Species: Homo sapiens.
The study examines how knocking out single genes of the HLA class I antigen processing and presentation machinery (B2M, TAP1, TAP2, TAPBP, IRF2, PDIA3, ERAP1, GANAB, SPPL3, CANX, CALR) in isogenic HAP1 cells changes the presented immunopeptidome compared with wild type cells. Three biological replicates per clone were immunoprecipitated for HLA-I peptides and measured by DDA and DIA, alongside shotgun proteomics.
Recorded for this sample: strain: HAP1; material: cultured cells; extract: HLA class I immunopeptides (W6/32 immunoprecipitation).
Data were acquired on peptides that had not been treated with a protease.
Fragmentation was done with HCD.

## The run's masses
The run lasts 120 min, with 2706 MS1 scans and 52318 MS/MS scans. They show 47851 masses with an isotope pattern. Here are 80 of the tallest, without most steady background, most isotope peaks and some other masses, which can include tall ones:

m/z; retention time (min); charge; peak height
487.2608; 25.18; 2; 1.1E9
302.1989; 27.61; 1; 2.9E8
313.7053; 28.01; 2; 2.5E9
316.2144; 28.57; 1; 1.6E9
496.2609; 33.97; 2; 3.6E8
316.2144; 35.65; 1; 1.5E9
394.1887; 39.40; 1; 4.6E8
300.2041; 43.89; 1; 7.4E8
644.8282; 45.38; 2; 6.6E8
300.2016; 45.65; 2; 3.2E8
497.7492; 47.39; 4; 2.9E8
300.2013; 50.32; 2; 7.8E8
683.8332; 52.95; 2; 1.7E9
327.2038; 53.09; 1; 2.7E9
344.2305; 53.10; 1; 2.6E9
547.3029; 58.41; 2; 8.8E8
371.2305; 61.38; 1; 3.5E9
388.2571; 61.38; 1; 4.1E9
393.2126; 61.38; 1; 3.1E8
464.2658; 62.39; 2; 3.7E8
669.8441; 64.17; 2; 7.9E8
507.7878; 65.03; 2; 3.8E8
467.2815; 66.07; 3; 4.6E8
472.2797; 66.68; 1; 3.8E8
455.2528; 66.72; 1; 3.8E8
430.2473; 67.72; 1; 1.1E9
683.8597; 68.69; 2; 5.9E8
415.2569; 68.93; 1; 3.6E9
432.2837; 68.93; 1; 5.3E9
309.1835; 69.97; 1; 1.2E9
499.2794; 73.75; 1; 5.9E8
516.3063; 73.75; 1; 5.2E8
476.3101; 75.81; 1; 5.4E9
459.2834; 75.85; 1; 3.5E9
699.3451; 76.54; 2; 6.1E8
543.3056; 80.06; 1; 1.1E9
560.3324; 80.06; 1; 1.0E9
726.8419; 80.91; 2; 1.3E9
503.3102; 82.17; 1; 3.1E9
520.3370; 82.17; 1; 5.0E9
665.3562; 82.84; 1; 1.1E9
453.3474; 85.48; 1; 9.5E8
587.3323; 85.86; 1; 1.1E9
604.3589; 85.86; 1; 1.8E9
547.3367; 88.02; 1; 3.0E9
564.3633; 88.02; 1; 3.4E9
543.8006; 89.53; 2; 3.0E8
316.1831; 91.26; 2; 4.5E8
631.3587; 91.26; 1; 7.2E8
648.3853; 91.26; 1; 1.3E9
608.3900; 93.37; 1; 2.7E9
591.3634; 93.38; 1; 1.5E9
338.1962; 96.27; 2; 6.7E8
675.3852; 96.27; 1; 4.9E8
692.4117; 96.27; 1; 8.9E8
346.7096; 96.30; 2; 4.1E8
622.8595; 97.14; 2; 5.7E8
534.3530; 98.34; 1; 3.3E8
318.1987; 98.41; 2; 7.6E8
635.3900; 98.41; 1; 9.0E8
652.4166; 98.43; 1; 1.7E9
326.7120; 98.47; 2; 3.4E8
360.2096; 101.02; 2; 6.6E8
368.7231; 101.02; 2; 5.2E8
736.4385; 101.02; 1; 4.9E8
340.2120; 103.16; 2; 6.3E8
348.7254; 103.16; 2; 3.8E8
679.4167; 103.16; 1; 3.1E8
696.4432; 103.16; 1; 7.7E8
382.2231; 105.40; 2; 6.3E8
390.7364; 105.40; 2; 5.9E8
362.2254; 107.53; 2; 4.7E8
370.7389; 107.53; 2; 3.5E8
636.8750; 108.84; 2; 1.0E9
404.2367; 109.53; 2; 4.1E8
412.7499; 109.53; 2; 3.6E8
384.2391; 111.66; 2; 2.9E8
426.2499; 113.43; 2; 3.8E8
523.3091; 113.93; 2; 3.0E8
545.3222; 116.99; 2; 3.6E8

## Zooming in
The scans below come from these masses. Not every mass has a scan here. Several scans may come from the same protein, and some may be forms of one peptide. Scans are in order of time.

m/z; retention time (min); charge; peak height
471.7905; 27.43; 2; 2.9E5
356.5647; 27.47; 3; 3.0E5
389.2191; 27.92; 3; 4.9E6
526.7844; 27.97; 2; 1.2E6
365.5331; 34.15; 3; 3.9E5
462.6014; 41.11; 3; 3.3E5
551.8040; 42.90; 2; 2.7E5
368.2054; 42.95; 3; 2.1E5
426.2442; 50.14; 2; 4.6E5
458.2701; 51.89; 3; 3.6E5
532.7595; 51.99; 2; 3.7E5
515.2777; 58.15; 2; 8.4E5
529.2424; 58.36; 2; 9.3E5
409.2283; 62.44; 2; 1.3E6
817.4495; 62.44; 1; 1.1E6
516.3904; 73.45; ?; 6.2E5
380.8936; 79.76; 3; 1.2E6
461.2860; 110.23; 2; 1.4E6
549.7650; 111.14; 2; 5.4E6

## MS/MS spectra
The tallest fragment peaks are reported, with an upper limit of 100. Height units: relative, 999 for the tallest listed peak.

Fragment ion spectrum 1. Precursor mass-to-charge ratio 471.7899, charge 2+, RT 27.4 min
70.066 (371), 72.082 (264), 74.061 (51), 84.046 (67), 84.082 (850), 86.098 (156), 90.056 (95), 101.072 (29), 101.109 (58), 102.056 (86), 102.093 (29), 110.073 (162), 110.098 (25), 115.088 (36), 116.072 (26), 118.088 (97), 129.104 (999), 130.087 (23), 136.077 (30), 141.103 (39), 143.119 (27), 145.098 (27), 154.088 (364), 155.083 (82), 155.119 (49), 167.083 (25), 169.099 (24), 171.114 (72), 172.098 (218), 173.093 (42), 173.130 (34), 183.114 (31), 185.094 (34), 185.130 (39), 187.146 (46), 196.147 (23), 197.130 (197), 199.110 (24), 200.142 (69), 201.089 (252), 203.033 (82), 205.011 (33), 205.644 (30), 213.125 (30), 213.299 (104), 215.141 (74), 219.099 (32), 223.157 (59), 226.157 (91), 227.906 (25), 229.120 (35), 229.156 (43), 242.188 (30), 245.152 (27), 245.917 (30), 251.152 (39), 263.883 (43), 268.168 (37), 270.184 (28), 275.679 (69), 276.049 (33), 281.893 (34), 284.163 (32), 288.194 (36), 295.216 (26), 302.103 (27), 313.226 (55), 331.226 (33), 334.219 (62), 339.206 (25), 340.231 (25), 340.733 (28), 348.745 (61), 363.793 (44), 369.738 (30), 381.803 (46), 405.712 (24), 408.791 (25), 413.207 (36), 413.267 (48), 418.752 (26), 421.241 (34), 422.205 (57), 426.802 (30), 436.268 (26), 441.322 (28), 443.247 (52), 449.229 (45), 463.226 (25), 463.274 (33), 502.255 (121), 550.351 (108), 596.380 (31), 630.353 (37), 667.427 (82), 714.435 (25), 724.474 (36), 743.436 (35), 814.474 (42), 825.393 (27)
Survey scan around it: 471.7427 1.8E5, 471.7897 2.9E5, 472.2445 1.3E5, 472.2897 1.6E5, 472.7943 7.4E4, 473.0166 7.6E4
Annotated peaks:
90.056,y1+ +A
219.099,y2+ +E
502.255,y5+ +PSV
630.353,y6+ +K
743.436,y7+ +I
814.474,y8+ +A
200.142,b2+ +KA
313.226,b3+ +I
441.322,b4+ +K
724.474,b7+ +PSV
201.089,y2-H2O+
183.114,b2-NH3+
295.216,b3-H2O+
418.752,b8-NH3++
101.109,a1+
463.274,precursor-NH3++
284.163,PSV internal
413.207,PSVE internal
70.066,P immonium
72.082,V immonium
84.046,E-H2O immonium
84.082,K-NH3 immonium
86.098,L/I immonium
102.056,E immonium
Plausible peptides:
- KAIKPSVEA - very strong

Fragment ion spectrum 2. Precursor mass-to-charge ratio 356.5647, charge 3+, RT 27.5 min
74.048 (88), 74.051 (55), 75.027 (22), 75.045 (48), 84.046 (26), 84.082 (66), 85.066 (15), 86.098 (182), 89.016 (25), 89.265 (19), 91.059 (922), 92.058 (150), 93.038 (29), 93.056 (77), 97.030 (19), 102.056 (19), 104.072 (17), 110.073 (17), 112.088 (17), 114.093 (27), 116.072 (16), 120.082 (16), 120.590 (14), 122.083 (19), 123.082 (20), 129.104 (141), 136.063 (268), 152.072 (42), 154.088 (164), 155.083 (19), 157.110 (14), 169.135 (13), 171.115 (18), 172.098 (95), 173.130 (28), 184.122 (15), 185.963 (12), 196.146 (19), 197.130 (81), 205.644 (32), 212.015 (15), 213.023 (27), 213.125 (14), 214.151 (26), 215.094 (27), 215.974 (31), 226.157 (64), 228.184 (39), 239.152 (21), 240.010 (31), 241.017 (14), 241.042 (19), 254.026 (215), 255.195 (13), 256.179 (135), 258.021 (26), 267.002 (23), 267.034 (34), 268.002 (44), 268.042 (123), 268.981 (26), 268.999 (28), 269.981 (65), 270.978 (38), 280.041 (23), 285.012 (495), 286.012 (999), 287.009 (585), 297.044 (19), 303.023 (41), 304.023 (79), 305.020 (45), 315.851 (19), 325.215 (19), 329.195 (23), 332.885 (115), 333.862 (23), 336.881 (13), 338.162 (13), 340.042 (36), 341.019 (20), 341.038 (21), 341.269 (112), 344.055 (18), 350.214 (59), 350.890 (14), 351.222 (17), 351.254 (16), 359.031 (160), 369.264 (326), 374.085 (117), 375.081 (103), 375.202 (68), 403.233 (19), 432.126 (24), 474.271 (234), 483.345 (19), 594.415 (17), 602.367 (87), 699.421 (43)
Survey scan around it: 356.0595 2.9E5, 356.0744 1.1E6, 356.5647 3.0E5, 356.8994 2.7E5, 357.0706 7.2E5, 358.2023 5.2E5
Annotated peaks:
375.202,y3+ +REA
474.271,y4+ +V
602.367,y5+ +K
699.421,y6+ +P
350.214,y6++
256.179,b2+ +RV
369.264,b3+ +L
594.415,b5+ +PK
239.152,b2-NH3+
120.082,b2-NH3++
351.254,b3-H2O+
228.184,a2+
341.269,a3+
350.890,precursor-NH3+++
84.046,E-H2O immonium
84.082,K-NH3 immonium
86.098,L/I immonium
102.056,E immonium
112.088,R-NH3 immonium
351.222,precursor-NH3+++ isotope
Plausible peptides:
- RVLPKVREA - very strong

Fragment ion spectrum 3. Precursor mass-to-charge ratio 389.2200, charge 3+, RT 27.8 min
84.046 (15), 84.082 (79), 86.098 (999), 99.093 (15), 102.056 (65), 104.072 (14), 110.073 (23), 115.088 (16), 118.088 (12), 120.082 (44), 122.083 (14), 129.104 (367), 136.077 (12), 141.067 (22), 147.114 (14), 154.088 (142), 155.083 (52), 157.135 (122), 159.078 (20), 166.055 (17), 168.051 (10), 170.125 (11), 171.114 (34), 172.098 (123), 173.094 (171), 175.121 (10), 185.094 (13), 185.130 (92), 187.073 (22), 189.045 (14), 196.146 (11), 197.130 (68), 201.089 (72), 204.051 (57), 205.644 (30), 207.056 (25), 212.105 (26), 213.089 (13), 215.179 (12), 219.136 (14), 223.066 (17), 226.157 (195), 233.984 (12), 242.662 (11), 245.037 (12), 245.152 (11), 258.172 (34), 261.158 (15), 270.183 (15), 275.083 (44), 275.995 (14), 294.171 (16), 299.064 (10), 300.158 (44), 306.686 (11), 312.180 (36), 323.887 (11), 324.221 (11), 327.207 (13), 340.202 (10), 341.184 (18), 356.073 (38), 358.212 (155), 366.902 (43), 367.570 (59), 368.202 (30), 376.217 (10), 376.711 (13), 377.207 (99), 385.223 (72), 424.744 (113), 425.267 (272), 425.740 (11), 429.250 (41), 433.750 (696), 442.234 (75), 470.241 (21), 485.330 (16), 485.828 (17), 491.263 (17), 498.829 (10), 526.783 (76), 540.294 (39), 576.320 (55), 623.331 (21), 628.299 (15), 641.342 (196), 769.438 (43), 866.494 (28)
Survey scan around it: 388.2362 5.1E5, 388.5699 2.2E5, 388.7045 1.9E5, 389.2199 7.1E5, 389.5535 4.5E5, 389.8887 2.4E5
Annotated peaks:
425.267,y3+ +HRL
540.294,y4+ +D
641.342,y5+ +T
769.438,y6+ +K
385.223,y6++
866.494,y7+ +P
433.750,y7++
491.263,y8++ +D
526.783,y9++ +A
185.130,b2+ +IA
300.158,b3+ +D
623.331,y5-H2O+
376.217,y6-H2O++
376.711,y6-NH3++
424.744,y7-H2O++
157.135,a2+
159.078,AD-CO internal
185.094,DP-CO internal
187.073,AD internal
213.089,DP internal
226.157,PK internal
294.171,HR internal
327.207,PKT internal
341.184,DPK internal
442.234,DPKT internal
84.082,K-NH3 immonium
86.098,L/I immonium
110.073,H immonium
Plausible peptides:
- IADPKTDHRL - very strong

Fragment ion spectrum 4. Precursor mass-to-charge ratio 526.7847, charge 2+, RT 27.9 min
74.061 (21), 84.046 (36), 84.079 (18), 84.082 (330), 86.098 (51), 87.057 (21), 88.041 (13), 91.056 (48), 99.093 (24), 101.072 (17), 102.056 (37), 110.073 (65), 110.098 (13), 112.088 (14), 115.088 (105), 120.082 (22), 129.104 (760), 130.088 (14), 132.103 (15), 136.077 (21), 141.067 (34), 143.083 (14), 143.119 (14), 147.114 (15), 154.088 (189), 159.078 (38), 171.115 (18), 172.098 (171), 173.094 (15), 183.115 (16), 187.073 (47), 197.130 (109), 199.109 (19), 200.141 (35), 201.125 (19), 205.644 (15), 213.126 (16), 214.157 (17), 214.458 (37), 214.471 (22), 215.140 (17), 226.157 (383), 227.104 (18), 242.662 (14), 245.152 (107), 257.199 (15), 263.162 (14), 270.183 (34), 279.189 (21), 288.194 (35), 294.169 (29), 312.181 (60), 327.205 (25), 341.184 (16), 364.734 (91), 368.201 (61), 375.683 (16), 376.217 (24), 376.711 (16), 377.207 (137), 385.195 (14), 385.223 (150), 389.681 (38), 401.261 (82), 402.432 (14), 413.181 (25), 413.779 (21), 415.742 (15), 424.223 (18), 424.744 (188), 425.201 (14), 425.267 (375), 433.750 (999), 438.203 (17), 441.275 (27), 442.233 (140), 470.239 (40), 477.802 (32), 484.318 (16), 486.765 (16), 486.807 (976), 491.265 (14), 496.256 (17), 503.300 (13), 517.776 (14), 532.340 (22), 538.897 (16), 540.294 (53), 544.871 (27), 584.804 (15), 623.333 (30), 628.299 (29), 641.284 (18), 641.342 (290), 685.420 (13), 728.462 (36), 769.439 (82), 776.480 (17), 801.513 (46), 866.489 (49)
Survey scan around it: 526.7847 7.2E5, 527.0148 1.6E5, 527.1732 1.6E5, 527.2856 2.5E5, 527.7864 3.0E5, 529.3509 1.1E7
Against scan 3, this peptide measures about 113.08 Da lighter. The peaks in common include scan 3's y3+, y4+, y5+, y6+, y6++, y7+, y7++ and y8++. Moved by the same mass: that scan's b3+ to 187.073 (b2+ here).
Annotated peaks:
132.103,y1+ +L
425.267,y3+ +HR
540.294,y4+ +D
641.342,y5+ +T
769.439,y6+ +K
385.223,y6++
866.489,y7+ +P
433.750,y7++
491.265,y8++ +D
187.073,b2+ +AD
628.299,b6+
623.333,y5-H2O+
376.217,y6-H2O++
376.711,y6-NH3++
424.744,y7-H2O++
159.078,a2+
517.776,precursor-H2O++
327.205,PKT internal
341.184,DPK internal
442.233,DPKT internal
74.061,T immonium
84.082,K-NH3 immonium
86.098,L/I immonium
88.041,D immonium
110.073,H immonium
112.088,R-NH3 immonium
Plausible peptides:
- ADPKTDHRL - very strong

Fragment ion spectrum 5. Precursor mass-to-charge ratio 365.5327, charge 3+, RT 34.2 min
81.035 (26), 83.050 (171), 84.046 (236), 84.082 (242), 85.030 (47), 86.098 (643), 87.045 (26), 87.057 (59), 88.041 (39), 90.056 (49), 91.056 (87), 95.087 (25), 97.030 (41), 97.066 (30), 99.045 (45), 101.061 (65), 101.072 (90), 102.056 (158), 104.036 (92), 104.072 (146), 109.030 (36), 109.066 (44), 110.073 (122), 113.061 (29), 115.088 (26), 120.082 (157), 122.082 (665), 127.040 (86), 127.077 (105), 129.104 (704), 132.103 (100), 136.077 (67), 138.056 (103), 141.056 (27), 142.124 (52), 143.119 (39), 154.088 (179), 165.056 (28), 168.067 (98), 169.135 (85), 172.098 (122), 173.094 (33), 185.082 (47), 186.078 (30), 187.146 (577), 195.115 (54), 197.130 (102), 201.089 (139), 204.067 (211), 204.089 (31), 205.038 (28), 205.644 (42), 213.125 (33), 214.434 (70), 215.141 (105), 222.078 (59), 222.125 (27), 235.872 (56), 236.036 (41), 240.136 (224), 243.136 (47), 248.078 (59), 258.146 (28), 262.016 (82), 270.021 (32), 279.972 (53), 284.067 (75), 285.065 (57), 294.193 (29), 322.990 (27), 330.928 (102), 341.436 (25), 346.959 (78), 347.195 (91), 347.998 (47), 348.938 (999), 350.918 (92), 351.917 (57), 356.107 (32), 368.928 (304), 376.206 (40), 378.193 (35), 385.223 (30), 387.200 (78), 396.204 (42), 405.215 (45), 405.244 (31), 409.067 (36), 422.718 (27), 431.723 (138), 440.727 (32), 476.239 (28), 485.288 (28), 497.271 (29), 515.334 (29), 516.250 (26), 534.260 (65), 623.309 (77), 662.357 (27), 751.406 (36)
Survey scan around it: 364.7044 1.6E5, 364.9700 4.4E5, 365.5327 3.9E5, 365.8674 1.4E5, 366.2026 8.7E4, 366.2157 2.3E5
Annotated peaks:
90.056,y1+ +A
347.195,y3+ +KE
476.239,y4+ +E
623.309,y5+ +F
751.406,y6+ +K
376.206,y6++
440.727,y7++ +E
497.271,y8++ +I
215.141,b2+ +TI
201.089,y2-H2O+
431.723,y7-H2O++
197.130,b2-H2O+
187.146,a2+
387.200,EKF-H2O internal
405.215,EKF internal
534.260,EKFE internal
84.046,E-H2O immonium
84.082,K-NH3 immonium
86.098,L/I immonium
102.056,E immonium
120.082,F immonium
Plausible peptides:
- TIEKFEKEA - very strong

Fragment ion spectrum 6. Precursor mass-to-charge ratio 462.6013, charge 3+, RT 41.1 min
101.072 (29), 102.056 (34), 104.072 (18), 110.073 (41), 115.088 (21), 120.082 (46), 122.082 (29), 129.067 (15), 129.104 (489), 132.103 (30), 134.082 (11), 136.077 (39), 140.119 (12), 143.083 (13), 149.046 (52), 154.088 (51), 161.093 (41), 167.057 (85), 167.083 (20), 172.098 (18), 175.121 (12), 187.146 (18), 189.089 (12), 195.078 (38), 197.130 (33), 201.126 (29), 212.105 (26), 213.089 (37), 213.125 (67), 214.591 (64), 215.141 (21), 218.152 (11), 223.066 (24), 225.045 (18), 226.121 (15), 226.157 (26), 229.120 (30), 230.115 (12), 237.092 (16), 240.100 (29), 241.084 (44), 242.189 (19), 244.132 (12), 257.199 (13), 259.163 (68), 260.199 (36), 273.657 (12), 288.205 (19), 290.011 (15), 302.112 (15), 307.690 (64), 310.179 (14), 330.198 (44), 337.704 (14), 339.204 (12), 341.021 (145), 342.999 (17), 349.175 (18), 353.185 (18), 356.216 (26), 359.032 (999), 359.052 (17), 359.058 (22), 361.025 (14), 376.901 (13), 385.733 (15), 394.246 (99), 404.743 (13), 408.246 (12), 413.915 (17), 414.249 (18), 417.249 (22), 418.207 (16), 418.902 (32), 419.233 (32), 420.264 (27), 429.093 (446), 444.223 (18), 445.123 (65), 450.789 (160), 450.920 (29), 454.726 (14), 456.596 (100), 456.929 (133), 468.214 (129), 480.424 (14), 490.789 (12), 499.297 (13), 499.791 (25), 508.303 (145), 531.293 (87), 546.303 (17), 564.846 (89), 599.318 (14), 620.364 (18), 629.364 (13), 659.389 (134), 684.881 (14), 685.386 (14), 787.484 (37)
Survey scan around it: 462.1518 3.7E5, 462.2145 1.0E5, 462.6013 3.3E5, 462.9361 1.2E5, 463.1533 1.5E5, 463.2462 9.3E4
Annotated peaks:
132.103,y1+ +L
288.205,y2+ +R
417.249,y3+ +E
531.293,y4+ +N
659.389,y5+ +K
330.198,y5++
787.484,y6+ +K
394.246,y6++
450.789,y7++ +I
508.303,y8++ +D
339.204,y8+++
564.846,y9++ +L
376.901,y9+++
629.364,y10++ +E
385.733,y6-NH3++
499.297,y8-H2O++
499.791,y8-NH3++
620.364,y10-H2O++
240.100,b2-H2O+
241.084,b2-NH3+
353.185,b3-H2O+
468.214,b4-H2O+
101.072,a1+
230.115,a2+
456.596,precursor-H2O+++
456.929,precursor-NH3+++
102.056,E immonium
Plausible peptides:
- QELDIKKNERL - very strong

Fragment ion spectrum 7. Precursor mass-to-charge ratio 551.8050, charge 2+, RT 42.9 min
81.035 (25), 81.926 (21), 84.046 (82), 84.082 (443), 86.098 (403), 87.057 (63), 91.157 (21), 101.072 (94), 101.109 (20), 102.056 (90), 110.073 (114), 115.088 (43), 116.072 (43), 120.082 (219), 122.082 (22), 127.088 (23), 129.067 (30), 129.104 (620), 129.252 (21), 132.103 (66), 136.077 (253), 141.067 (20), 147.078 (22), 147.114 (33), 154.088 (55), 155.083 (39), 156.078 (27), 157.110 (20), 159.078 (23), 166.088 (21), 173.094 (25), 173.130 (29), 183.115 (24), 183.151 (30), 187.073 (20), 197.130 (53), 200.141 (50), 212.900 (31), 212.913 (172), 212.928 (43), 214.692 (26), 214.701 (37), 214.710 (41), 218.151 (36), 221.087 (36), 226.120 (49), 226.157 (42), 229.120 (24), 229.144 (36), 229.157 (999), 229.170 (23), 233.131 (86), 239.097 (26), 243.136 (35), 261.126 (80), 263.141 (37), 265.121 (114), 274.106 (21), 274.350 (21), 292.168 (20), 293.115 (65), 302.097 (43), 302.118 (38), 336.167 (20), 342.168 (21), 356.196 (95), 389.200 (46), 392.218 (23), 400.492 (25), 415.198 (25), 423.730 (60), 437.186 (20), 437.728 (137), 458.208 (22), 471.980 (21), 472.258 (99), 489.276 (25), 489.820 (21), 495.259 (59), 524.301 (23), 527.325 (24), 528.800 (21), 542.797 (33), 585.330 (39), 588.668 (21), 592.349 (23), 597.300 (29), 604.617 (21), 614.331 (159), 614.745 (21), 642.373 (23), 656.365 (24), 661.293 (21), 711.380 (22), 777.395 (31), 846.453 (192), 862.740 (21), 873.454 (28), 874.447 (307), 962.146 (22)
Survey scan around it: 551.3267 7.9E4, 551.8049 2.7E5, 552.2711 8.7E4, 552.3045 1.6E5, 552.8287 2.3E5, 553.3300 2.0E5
Annotated peaks:
132.103,y1+ +L
229.157,y2+ +P
392.218,y3+ +Y
489.276,y4+ +P
415.198,b3+ +REE
614.331,b5+ +AK
711.380,b6+ +P
356.196,b6++
874.447,b7+ +Y
437.728,b7++
597.300,b5-NH3+
846.453,a7+
542.797,precursor-H2O++
84.046,E-H2O immonium
84.082,K-NH3 immonium
86.098,L/I immonium
101.109,K immonium
102.056,E immonium
136.077,Y immonium
Plausible peptides:
- REEAKPYPL - very strong

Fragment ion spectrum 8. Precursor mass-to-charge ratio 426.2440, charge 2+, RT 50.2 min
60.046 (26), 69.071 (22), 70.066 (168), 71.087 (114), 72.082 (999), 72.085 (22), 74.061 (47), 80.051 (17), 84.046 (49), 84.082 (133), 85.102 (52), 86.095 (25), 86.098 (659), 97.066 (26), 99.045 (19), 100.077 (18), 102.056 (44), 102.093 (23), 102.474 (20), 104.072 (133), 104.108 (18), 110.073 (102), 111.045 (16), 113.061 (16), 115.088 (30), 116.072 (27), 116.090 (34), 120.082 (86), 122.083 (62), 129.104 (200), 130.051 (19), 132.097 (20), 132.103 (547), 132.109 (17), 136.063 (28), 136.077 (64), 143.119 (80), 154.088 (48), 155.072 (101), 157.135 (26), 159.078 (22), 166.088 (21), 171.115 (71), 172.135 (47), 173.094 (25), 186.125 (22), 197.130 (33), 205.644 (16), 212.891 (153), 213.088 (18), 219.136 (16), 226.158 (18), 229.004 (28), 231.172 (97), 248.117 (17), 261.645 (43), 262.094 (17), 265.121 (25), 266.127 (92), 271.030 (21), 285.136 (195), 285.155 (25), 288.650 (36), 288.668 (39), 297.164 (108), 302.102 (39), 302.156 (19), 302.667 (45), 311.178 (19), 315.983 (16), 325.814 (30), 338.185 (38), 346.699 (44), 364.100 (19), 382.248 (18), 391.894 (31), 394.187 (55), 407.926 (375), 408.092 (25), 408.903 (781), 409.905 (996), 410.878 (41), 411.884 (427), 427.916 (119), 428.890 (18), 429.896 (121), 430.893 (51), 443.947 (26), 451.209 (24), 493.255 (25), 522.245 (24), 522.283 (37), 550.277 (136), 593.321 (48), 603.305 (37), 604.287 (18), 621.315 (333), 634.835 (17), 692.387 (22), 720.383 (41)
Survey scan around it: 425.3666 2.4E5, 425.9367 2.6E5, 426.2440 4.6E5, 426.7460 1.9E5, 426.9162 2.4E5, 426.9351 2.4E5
Annotated peaks:
132.103,y1+ +L
231.172,y2+ +V
266.127,b3+ +GAH
394.187,b4+ +Q
451.209,b5+ +G
550.277,b6+ +V
621.315,b7+ +A
720.383,b8+ +V
248.117,b3-H2O+
603.305,b7-H2O+
604.287,b7-NH3+
302.156,b7-H2O++
522.283,a6+
593.321,a7+
692.387,a8+
285.155,QGV internal
72.082,V immonium
84.046,Q-NH3 immonium
86.098,L/I immonium
110.073,H immonium
Plausible peptides:
- GAHQGVAVL - very strong

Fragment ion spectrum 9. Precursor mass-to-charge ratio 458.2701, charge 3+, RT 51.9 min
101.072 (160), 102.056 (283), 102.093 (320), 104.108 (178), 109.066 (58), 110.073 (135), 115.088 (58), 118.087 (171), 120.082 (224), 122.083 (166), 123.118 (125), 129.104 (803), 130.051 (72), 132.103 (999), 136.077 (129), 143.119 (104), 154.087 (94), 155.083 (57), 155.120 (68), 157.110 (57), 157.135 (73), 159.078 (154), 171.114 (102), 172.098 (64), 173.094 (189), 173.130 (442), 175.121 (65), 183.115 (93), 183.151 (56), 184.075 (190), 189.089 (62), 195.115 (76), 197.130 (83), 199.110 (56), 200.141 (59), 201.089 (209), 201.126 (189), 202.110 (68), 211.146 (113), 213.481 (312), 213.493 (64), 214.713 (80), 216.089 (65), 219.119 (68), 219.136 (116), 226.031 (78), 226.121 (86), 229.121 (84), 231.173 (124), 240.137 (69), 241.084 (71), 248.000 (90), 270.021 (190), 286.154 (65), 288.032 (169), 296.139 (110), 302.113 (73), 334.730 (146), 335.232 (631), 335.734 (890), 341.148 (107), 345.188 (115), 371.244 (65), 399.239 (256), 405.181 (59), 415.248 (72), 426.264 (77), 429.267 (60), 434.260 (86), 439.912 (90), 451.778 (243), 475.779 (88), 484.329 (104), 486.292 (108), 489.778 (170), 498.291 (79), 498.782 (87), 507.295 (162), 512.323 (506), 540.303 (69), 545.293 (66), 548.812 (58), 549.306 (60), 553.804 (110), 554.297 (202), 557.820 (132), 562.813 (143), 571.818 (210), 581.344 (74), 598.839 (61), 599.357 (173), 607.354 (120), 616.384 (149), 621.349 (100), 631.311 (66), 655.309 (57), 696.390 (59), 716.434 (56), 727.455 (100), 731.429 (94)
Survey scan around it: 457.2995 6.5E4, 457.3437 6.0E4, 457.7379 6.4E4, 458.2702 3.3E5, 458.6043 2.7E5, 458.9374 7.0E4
Annotated peaks:
132.103,y1+ +L
231.173,y2+ +V
286.154,b2+ +RE
399.239,b3+ +I
512.323,b4+ +I
599.357,b5+ +S
727.455,b6+ +K
507.295,b9++ +GTQ
571.818,b10++ +E
621.349,b11++ +V
581.344,b5-H2O+
434.260,b8-H2O++
498.291,b9-H2O++
498.782,b9-NH3++
562.813,b10-H2O++
371.244,a3+
484.329,a4+
101.072,Q immonium
102.056,E immonium
Plausible peptides:
- REIISKGTQEVL - very strong

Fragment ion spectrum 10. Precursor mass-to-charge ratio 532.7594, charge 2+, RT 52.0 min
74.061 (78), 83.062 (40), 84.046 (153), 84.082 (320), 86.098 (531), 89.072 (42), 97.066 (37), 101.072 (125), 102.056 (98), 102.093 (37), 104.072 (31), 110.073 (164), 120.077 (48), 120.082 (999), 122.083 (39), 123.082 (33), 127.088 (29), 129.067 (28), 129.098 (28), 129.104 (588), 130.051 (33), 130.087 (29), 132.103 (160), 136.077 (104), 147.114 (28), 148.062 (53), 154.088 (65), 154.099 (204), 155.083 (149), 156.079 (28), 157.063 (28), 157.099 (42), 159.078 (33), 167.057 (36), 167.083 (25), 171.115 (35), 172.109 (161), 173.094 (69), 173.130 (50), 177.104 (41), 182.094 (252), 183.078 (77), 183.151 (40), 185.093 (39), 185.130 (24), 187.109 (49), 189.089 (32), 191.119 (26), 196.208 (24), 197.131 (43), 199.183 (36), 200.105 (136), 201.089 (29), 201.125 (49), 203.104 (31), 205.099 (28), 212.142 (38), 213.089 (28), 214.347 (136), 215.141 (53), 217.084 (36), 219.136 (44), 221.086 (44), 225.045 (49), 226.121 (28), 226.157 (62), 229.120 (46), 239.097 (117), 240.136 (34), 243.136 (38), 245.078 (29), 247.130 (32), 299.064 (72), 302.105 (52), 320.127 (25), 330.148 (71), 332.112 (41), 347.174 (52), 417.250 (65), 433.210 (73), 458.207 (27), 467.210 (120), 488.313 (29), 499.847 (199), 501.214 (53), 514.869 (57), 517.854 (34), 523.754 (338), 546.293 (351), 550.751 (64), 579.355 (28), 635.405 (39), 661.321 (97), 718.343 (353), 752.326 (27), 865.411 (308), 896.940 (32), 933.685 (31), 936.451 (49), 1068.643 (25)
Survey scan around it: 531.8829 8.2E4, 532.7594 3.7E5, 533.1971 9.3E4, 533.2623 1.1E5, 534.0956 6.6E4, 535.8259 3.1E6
Annotated peaks:
132.103,y1+ +L
417.250,y3+ +RE
546.293,y4+ +E
661.321,y5+ +D
718.343,y6+ +G
865.411,y7+ +F
433.210,y7++
936.451,y8+ +A
200.105,b2+ +QA
347.174,b3+ +F
467.210,b8++
243.136,y2-H2O+
182.094,b2-H2O+
183.078,b2-NH3+
330.148,b3-NH3+
501.214,b5-H2O+
458.207,b8-H2O++
101.072,a1+
172.109,a2+
523.754,precursor-H2O++
177.104,FG-CO internal
205.099,FG internal
217.084,DE-CO internal
245.078,DE internal
302.105,GDE internal
320.127,FGD internal
84.046,E-H2O immonium
86.098,L/I immonium
102.056,E immonium
120.082,F immonium
Plausible peptides:
- QAFGDEREL - very strong

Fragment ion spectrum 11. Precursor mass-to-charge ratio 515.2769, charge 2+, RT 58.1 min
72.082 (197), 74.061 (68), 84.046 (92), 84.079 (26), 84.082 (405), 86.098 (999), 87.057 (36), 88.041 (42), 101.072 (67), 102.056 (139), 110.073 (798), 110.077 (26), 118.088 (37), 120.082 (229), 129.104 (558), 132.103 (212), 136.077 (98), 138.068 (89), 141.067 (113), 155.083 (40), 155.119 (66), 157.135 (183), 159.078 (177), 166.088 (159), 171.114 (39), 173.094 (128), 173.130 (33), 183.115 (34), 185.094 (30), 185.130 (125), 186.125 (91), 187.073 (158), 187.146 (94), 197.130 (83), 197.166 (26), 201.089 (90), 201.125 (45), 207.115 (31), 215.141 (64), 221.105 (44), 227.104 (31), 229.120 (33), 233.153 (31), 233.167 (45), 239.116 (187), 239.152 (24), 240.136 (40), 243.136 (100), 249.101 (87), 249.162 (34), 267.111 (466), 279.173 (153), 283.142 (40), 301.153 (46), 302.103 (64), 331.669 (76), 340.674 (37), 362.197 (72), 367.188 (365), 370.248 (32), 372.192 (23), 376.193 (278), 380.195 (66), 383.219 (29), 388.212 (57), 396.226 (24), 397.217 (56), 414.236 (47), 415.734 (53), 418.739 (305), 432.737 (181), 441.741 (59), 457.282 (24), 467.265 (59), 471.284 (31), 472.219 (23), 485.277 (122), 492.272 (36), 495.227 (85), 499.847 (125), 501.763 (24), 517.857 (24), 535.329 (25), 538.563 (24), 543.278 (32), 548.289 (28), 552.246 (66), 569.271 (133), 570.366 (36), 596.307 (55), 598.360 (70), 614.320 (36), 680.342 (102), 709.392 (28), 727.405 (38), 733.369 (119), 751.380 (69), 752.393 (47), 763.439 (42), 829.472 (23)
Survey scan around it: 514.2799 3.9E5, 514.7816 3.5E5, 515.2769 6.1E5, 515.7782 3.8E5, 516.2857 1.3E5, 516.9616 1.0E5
Annotated peaks:
166.088,y1+ +F
279.173,y2+ +L
535.329,y5+ +GKA
763.439,y7+ +ID
267.111,b2+ +HE
380.195,b3+ +I
495.227,b4+ +D
552.246,b5+ +G
680.342,b6+ +K
340.674,b6++
751.380,b7+ +A
376.193,b7++
432.737,b8++ +L
249.101,b2-H2O+
331.669,b6-H2O++
733.369,b7-H2O+
367.188,b7-H2O++
239.116,a2+
157.135,AL-CO internal
185.130,AL internal
186.125,GK internal
201.125,ID-CO internal
215.141,EI-CO internal
229.120,ID internal
243.136,EI internal
301.153,DGK internal
370.248,GKAL internal
372.192,DGKA internal
414.236,IDGK internal
84.046,E-H2O immonium
84.082,K-NH3 immonium
86.098,L/I immonium
88.041,D immonium
102.056,E immonium
110.073,H immonium
120.082,F immonium
752.393,b7+ isotope
Plausible peptides:
- HEIDGKALF - very strong

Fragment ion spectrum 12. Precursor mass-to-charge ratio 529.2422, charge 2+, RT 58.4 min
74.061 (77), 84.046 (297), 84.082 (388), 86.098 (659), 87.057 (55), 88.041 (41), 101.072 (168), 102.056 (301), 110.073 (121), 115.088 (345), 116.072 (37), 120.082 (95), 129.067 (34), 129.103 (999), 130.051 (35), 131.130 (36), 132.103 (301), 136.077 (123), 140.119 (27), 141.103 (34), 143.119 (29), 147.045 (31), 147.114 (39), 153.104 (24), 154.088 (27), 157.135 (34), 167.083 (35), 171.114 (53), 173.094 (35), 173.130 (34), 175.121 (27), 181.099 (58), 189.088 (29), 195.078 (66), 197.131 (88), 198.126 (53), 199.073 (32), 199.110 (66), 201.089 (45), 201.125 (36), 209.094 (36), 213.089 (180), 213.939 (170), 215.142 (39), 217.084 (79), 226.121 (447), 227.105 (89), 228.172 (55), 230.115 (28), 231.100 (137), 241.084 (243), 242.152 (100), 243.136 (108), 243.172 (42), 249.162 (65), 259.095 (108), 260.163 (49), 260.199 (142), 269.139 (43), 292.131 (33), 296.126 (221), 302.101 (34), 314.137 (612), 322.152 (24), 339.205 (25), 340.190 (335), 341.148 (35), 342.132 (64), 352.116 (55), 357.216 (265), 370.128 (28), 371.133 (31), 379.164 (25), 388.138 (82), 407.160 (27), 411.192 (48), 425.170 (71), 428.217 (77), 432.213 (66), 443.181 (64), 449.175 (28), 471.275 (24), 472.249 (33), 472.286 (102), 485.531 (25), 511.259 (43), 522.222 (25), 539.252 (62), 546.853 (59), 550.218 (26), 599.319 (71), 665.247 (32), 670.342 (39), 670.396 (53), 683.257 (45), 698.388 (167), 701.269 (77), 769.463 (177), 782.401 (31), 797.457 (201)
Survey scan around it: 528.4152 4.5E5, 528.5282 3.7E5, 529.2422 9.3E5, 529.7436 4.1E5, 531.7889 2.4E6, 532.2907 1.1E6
Annotated peaks:
132.103,y1+ +L
260.163,y2+ +Q
357.216,y3+ +P
472.249,y4+ +D
670.342,y6+ +PT
259.095,b2+ +EE
388.138,b3+ +E
701.269,b6+ +PTD
242.152,y2-H2O+
243.136,y2-NH3+
339.205,y3-H2O+
340.190,y3-NH3+
241.084,b2-H2O+
370.128,b3-H2O+
683.257,b6-H2O+
102.056,a1+
231.100,a2+
296.126,PTD-H2O internal
314.137,PTD internal
341.148,DPQ internal
411.192,PTDP internal
443.181,EPTD internal
539.252,PTDPQ internal
74.061,T immonium
84.046,E-H2O immonium
86.098,L/I immonium
88.041,D immonium
101.072,Q immonium
Plausible peptides:
- EEEPTDPQL - very strong

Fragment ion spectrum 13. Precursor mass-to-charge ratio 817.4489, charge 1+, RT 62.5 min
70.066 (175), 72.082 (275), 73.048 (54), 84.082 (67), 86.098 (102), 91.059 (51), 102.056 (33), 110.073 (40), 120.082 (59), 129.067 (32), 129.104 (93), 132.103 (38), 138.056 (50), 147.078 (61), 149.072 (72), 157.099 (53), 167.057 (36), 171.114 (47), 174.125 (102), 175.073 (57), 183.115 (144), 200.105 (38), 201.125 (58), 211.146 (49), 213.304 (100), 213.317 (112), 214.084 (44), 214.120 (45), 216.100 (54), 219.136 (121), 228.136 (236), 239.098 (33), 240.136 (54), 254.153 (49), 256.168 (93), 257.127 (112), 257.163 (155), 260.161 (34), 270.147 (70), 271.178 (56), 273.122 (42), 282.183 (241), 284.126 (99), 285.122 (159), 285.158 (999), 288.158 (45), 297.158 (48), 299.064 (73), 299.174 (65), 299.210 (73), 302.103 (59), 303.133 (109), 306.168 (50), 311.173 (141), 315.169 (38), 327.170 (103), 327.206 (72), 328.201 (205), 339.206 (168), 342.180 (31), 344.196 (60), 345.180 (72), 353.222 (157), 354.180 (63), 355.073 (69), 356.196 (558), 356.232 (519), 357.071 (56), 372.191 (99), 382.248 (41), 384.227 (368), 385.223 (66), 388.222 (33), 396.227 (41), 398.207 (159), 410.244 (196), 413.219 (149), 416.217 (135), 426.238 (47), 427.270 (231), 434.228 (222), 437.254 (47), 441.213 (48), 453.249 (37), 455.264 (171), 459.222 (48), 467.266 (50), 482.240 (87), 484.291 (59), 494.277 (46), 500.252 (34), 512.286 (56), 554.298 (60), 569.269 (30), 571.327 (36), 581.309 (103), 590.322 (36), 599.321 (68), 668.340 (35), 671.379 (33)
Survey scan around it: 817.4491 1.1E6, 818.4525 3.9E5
Annotated peaks:
132.103,y1+ +L
219.136,y2+ +S
306.168,y3+ +S
434.228,y5+ +AG
590.322,y7+ +GV
129.067,b2+ +GA
228.136,b3+ +V
285.158,b4+ +G
384.227,b5+ +V
455.264,b6+ +A
512.286,b7+ +G
599.321,b8+ +S
201.125,y2-H2O+
288.158,y3-H2O+
345.180,y4-H2O+
416.217,y5-H2O+
671.379,y8-H2O+
437.254,b6-H2O+
494.277,b7-H2O+
581.309,b8-H2O+
668.340,b9-H2O+
257.163,a4+
356.232,a5+
427.270,a6+
484.291,a7+
571.327,a8+
216.100,AGS internal
256.168,VGV internal
303.133,AGSS internal
315.169,VAGS internal
327.206,AVGV internal
72.082,V immonium
86.098,L/I immonium
Plausible peptides:
- GAVGVAGSSL - strong
- VANVAGSSL - very weak
The evidence is split between these peptides.

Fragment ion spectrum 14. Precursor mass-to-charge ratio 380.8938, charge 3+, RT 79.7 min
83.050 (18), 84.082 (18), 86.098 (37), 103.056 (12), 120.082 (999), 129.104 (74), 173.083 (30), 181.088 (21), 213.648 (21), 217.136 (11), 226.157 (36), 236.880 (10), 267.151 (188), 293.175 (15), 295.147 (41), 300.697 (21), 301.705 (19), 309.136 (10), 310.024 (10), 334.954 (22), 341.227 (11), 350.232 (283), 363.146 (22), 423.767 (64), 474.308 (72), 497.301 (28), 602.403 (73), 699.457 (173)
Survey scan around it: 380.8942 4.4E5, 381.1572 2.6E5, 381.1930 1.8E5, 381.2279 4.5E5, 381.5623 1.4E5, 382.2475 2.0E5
Annotated peaks:
474.308,y4+
602.403,y5+ +K
301.705,y5++
699.457,y6+ +P
350.232,y6++
423.767,y7++ +F
497.301,y8++ +F
295.147,b2+ +FF
341.227,y6-H2O++
267.151,a2+
226.157,PK internal
84.082,K-NH3 immonium
86.098,L/I immonium
120.082,F immonium
Plausible peptides:
- FFFPKSRIV - very strong

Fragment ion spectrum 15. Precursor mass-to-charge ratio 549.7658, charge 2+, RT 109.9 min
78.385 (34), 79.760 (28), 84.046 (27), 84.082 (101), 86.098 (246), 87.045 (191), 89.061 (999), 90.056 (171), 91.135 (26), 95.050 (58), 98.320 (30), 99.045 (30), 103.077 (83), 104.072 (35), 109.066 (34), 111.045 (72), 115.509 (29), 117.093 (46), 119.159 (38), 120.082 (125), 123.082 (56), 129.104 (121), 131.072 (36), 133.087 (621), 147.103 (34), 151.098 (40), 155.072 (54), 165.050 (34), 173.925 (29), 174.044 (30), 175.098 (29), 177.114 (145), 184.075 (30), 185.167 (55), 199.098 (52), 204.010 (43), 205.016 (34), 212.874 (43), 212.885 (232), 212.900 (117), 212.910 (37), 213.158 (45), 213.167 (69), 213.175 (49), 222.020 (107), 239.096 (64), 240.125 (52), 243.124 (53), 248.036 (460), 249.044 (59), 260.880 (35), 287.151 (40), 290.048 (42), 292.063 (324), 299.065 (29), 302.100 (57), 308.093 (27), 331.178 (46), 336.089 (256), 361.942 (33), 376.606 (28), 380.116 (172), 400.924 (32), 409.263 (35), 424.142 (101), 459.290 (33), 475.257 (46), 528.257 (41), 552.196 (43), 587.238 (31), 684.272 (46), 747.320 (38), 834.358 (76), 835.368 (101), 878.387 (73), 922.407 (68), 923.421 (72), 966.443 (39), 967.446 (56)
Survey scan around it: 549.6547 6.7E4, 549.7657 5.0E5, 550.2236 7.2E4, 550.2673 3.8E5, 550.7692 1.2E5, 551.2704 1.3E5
Annotated peaks: -
Plausible peptides: no reliable match

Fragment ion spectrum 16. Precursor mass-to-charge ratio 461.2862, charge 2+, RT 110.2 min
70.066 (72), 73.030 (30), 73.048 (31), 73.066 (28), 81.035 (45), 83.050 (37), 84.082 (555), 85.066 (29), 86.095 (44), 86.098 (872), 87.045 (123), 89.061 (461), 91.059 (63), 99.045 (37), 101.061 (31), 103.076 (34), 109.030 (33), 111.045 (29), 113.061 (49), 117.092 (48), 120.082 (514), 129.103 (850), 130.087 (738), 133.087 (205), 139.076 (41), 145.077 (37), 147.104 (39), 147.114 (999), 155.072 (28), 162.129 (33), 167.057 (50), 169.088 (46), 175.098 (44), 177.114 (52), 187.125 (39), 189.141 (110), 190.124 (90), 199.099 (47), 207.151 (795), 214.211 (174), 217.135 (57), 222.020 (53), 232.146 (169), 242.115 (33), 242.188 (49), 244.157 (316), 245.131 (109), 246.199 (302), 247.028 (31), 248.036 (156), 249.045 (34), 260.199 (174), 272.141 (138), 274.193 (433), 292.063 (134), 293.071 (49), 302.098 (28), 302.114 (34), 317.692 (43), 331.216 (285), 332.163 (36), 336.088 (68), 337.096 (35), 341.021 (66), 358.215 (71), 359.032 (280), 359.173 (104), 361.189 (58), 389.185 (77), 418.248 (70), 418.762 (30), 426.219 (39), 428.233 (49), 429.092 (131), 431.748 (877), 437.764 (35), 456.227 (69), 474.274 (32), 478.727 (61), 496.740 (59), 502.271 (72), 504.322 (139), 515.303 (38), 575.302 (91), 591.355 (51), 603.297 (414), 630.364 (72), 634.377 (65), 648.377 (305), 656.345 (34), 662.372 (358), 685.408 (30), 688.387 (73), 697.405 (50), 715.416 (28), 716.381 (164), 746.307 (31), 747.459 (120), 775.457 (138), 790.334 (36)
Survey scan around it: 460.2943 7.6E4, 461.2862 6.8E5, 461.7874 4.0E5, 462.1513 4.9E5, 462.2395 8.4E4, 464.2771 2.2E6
Annotated peaks: -
Plausible peptides: unknown

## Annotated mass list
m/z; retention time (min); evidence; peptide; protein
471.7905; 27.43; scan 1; KAIKPSVEA; FAM13A
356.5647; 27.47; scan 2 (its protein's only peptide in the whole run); RVLPKVREA; PPP4R4 (rests on one peptide)
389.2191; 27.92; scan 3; IADPKTDHRL; RTRAF
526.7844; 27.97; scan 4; ADPKTDHRL; RTRAF
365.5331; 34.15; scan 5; TIEKFEKEA; EEF1A1 (or a close relative)
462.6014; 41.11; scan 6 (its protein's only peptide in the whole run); QELDIKKNERL; NCK1 (or a close relative) (rests on one peptide)
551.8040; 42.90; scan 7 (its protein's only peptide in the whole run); REEAKPYPL; MERTK (rests on one peptide)
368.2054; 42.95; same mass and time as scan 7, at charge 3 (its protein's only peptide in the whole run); REEAKPYPL; MERTK (rests on one peptide)
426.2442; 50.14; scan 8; GAHQGVAVL; PSMD2
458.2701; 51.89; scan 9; REIISKGTQEVL; LRRC40
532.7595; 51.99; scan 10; QAFGDEREL; ZNF711
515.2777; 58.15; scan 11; HEIDGKALF; SCML2
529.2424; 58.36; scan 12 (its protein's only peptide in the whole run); EEEPTDPQL; PBX1 (rests on one peptide)
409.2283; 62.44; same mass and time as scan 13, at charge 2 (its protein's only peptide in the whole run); GAVGVAGSSL; LSM14A (rests on one peptide)
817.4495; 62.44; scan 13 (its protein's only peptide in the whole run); GAVGVAGSSL; LSM14A (rests on one peptide)
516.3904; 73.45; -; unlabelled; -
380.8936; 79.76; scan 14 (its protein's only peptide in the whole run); FFFPKSRIV; CLU (rests on one peptide)
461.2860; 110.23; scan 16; unlabelled; -
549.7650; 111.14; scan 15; unlabelled; -

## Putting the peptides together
- Scans 3 and 4: 2 peptides of RNA transcription, translation and transport factor protein (RTRAF, Q9Y224). These scans cover residues 230-239 of its 244 residues.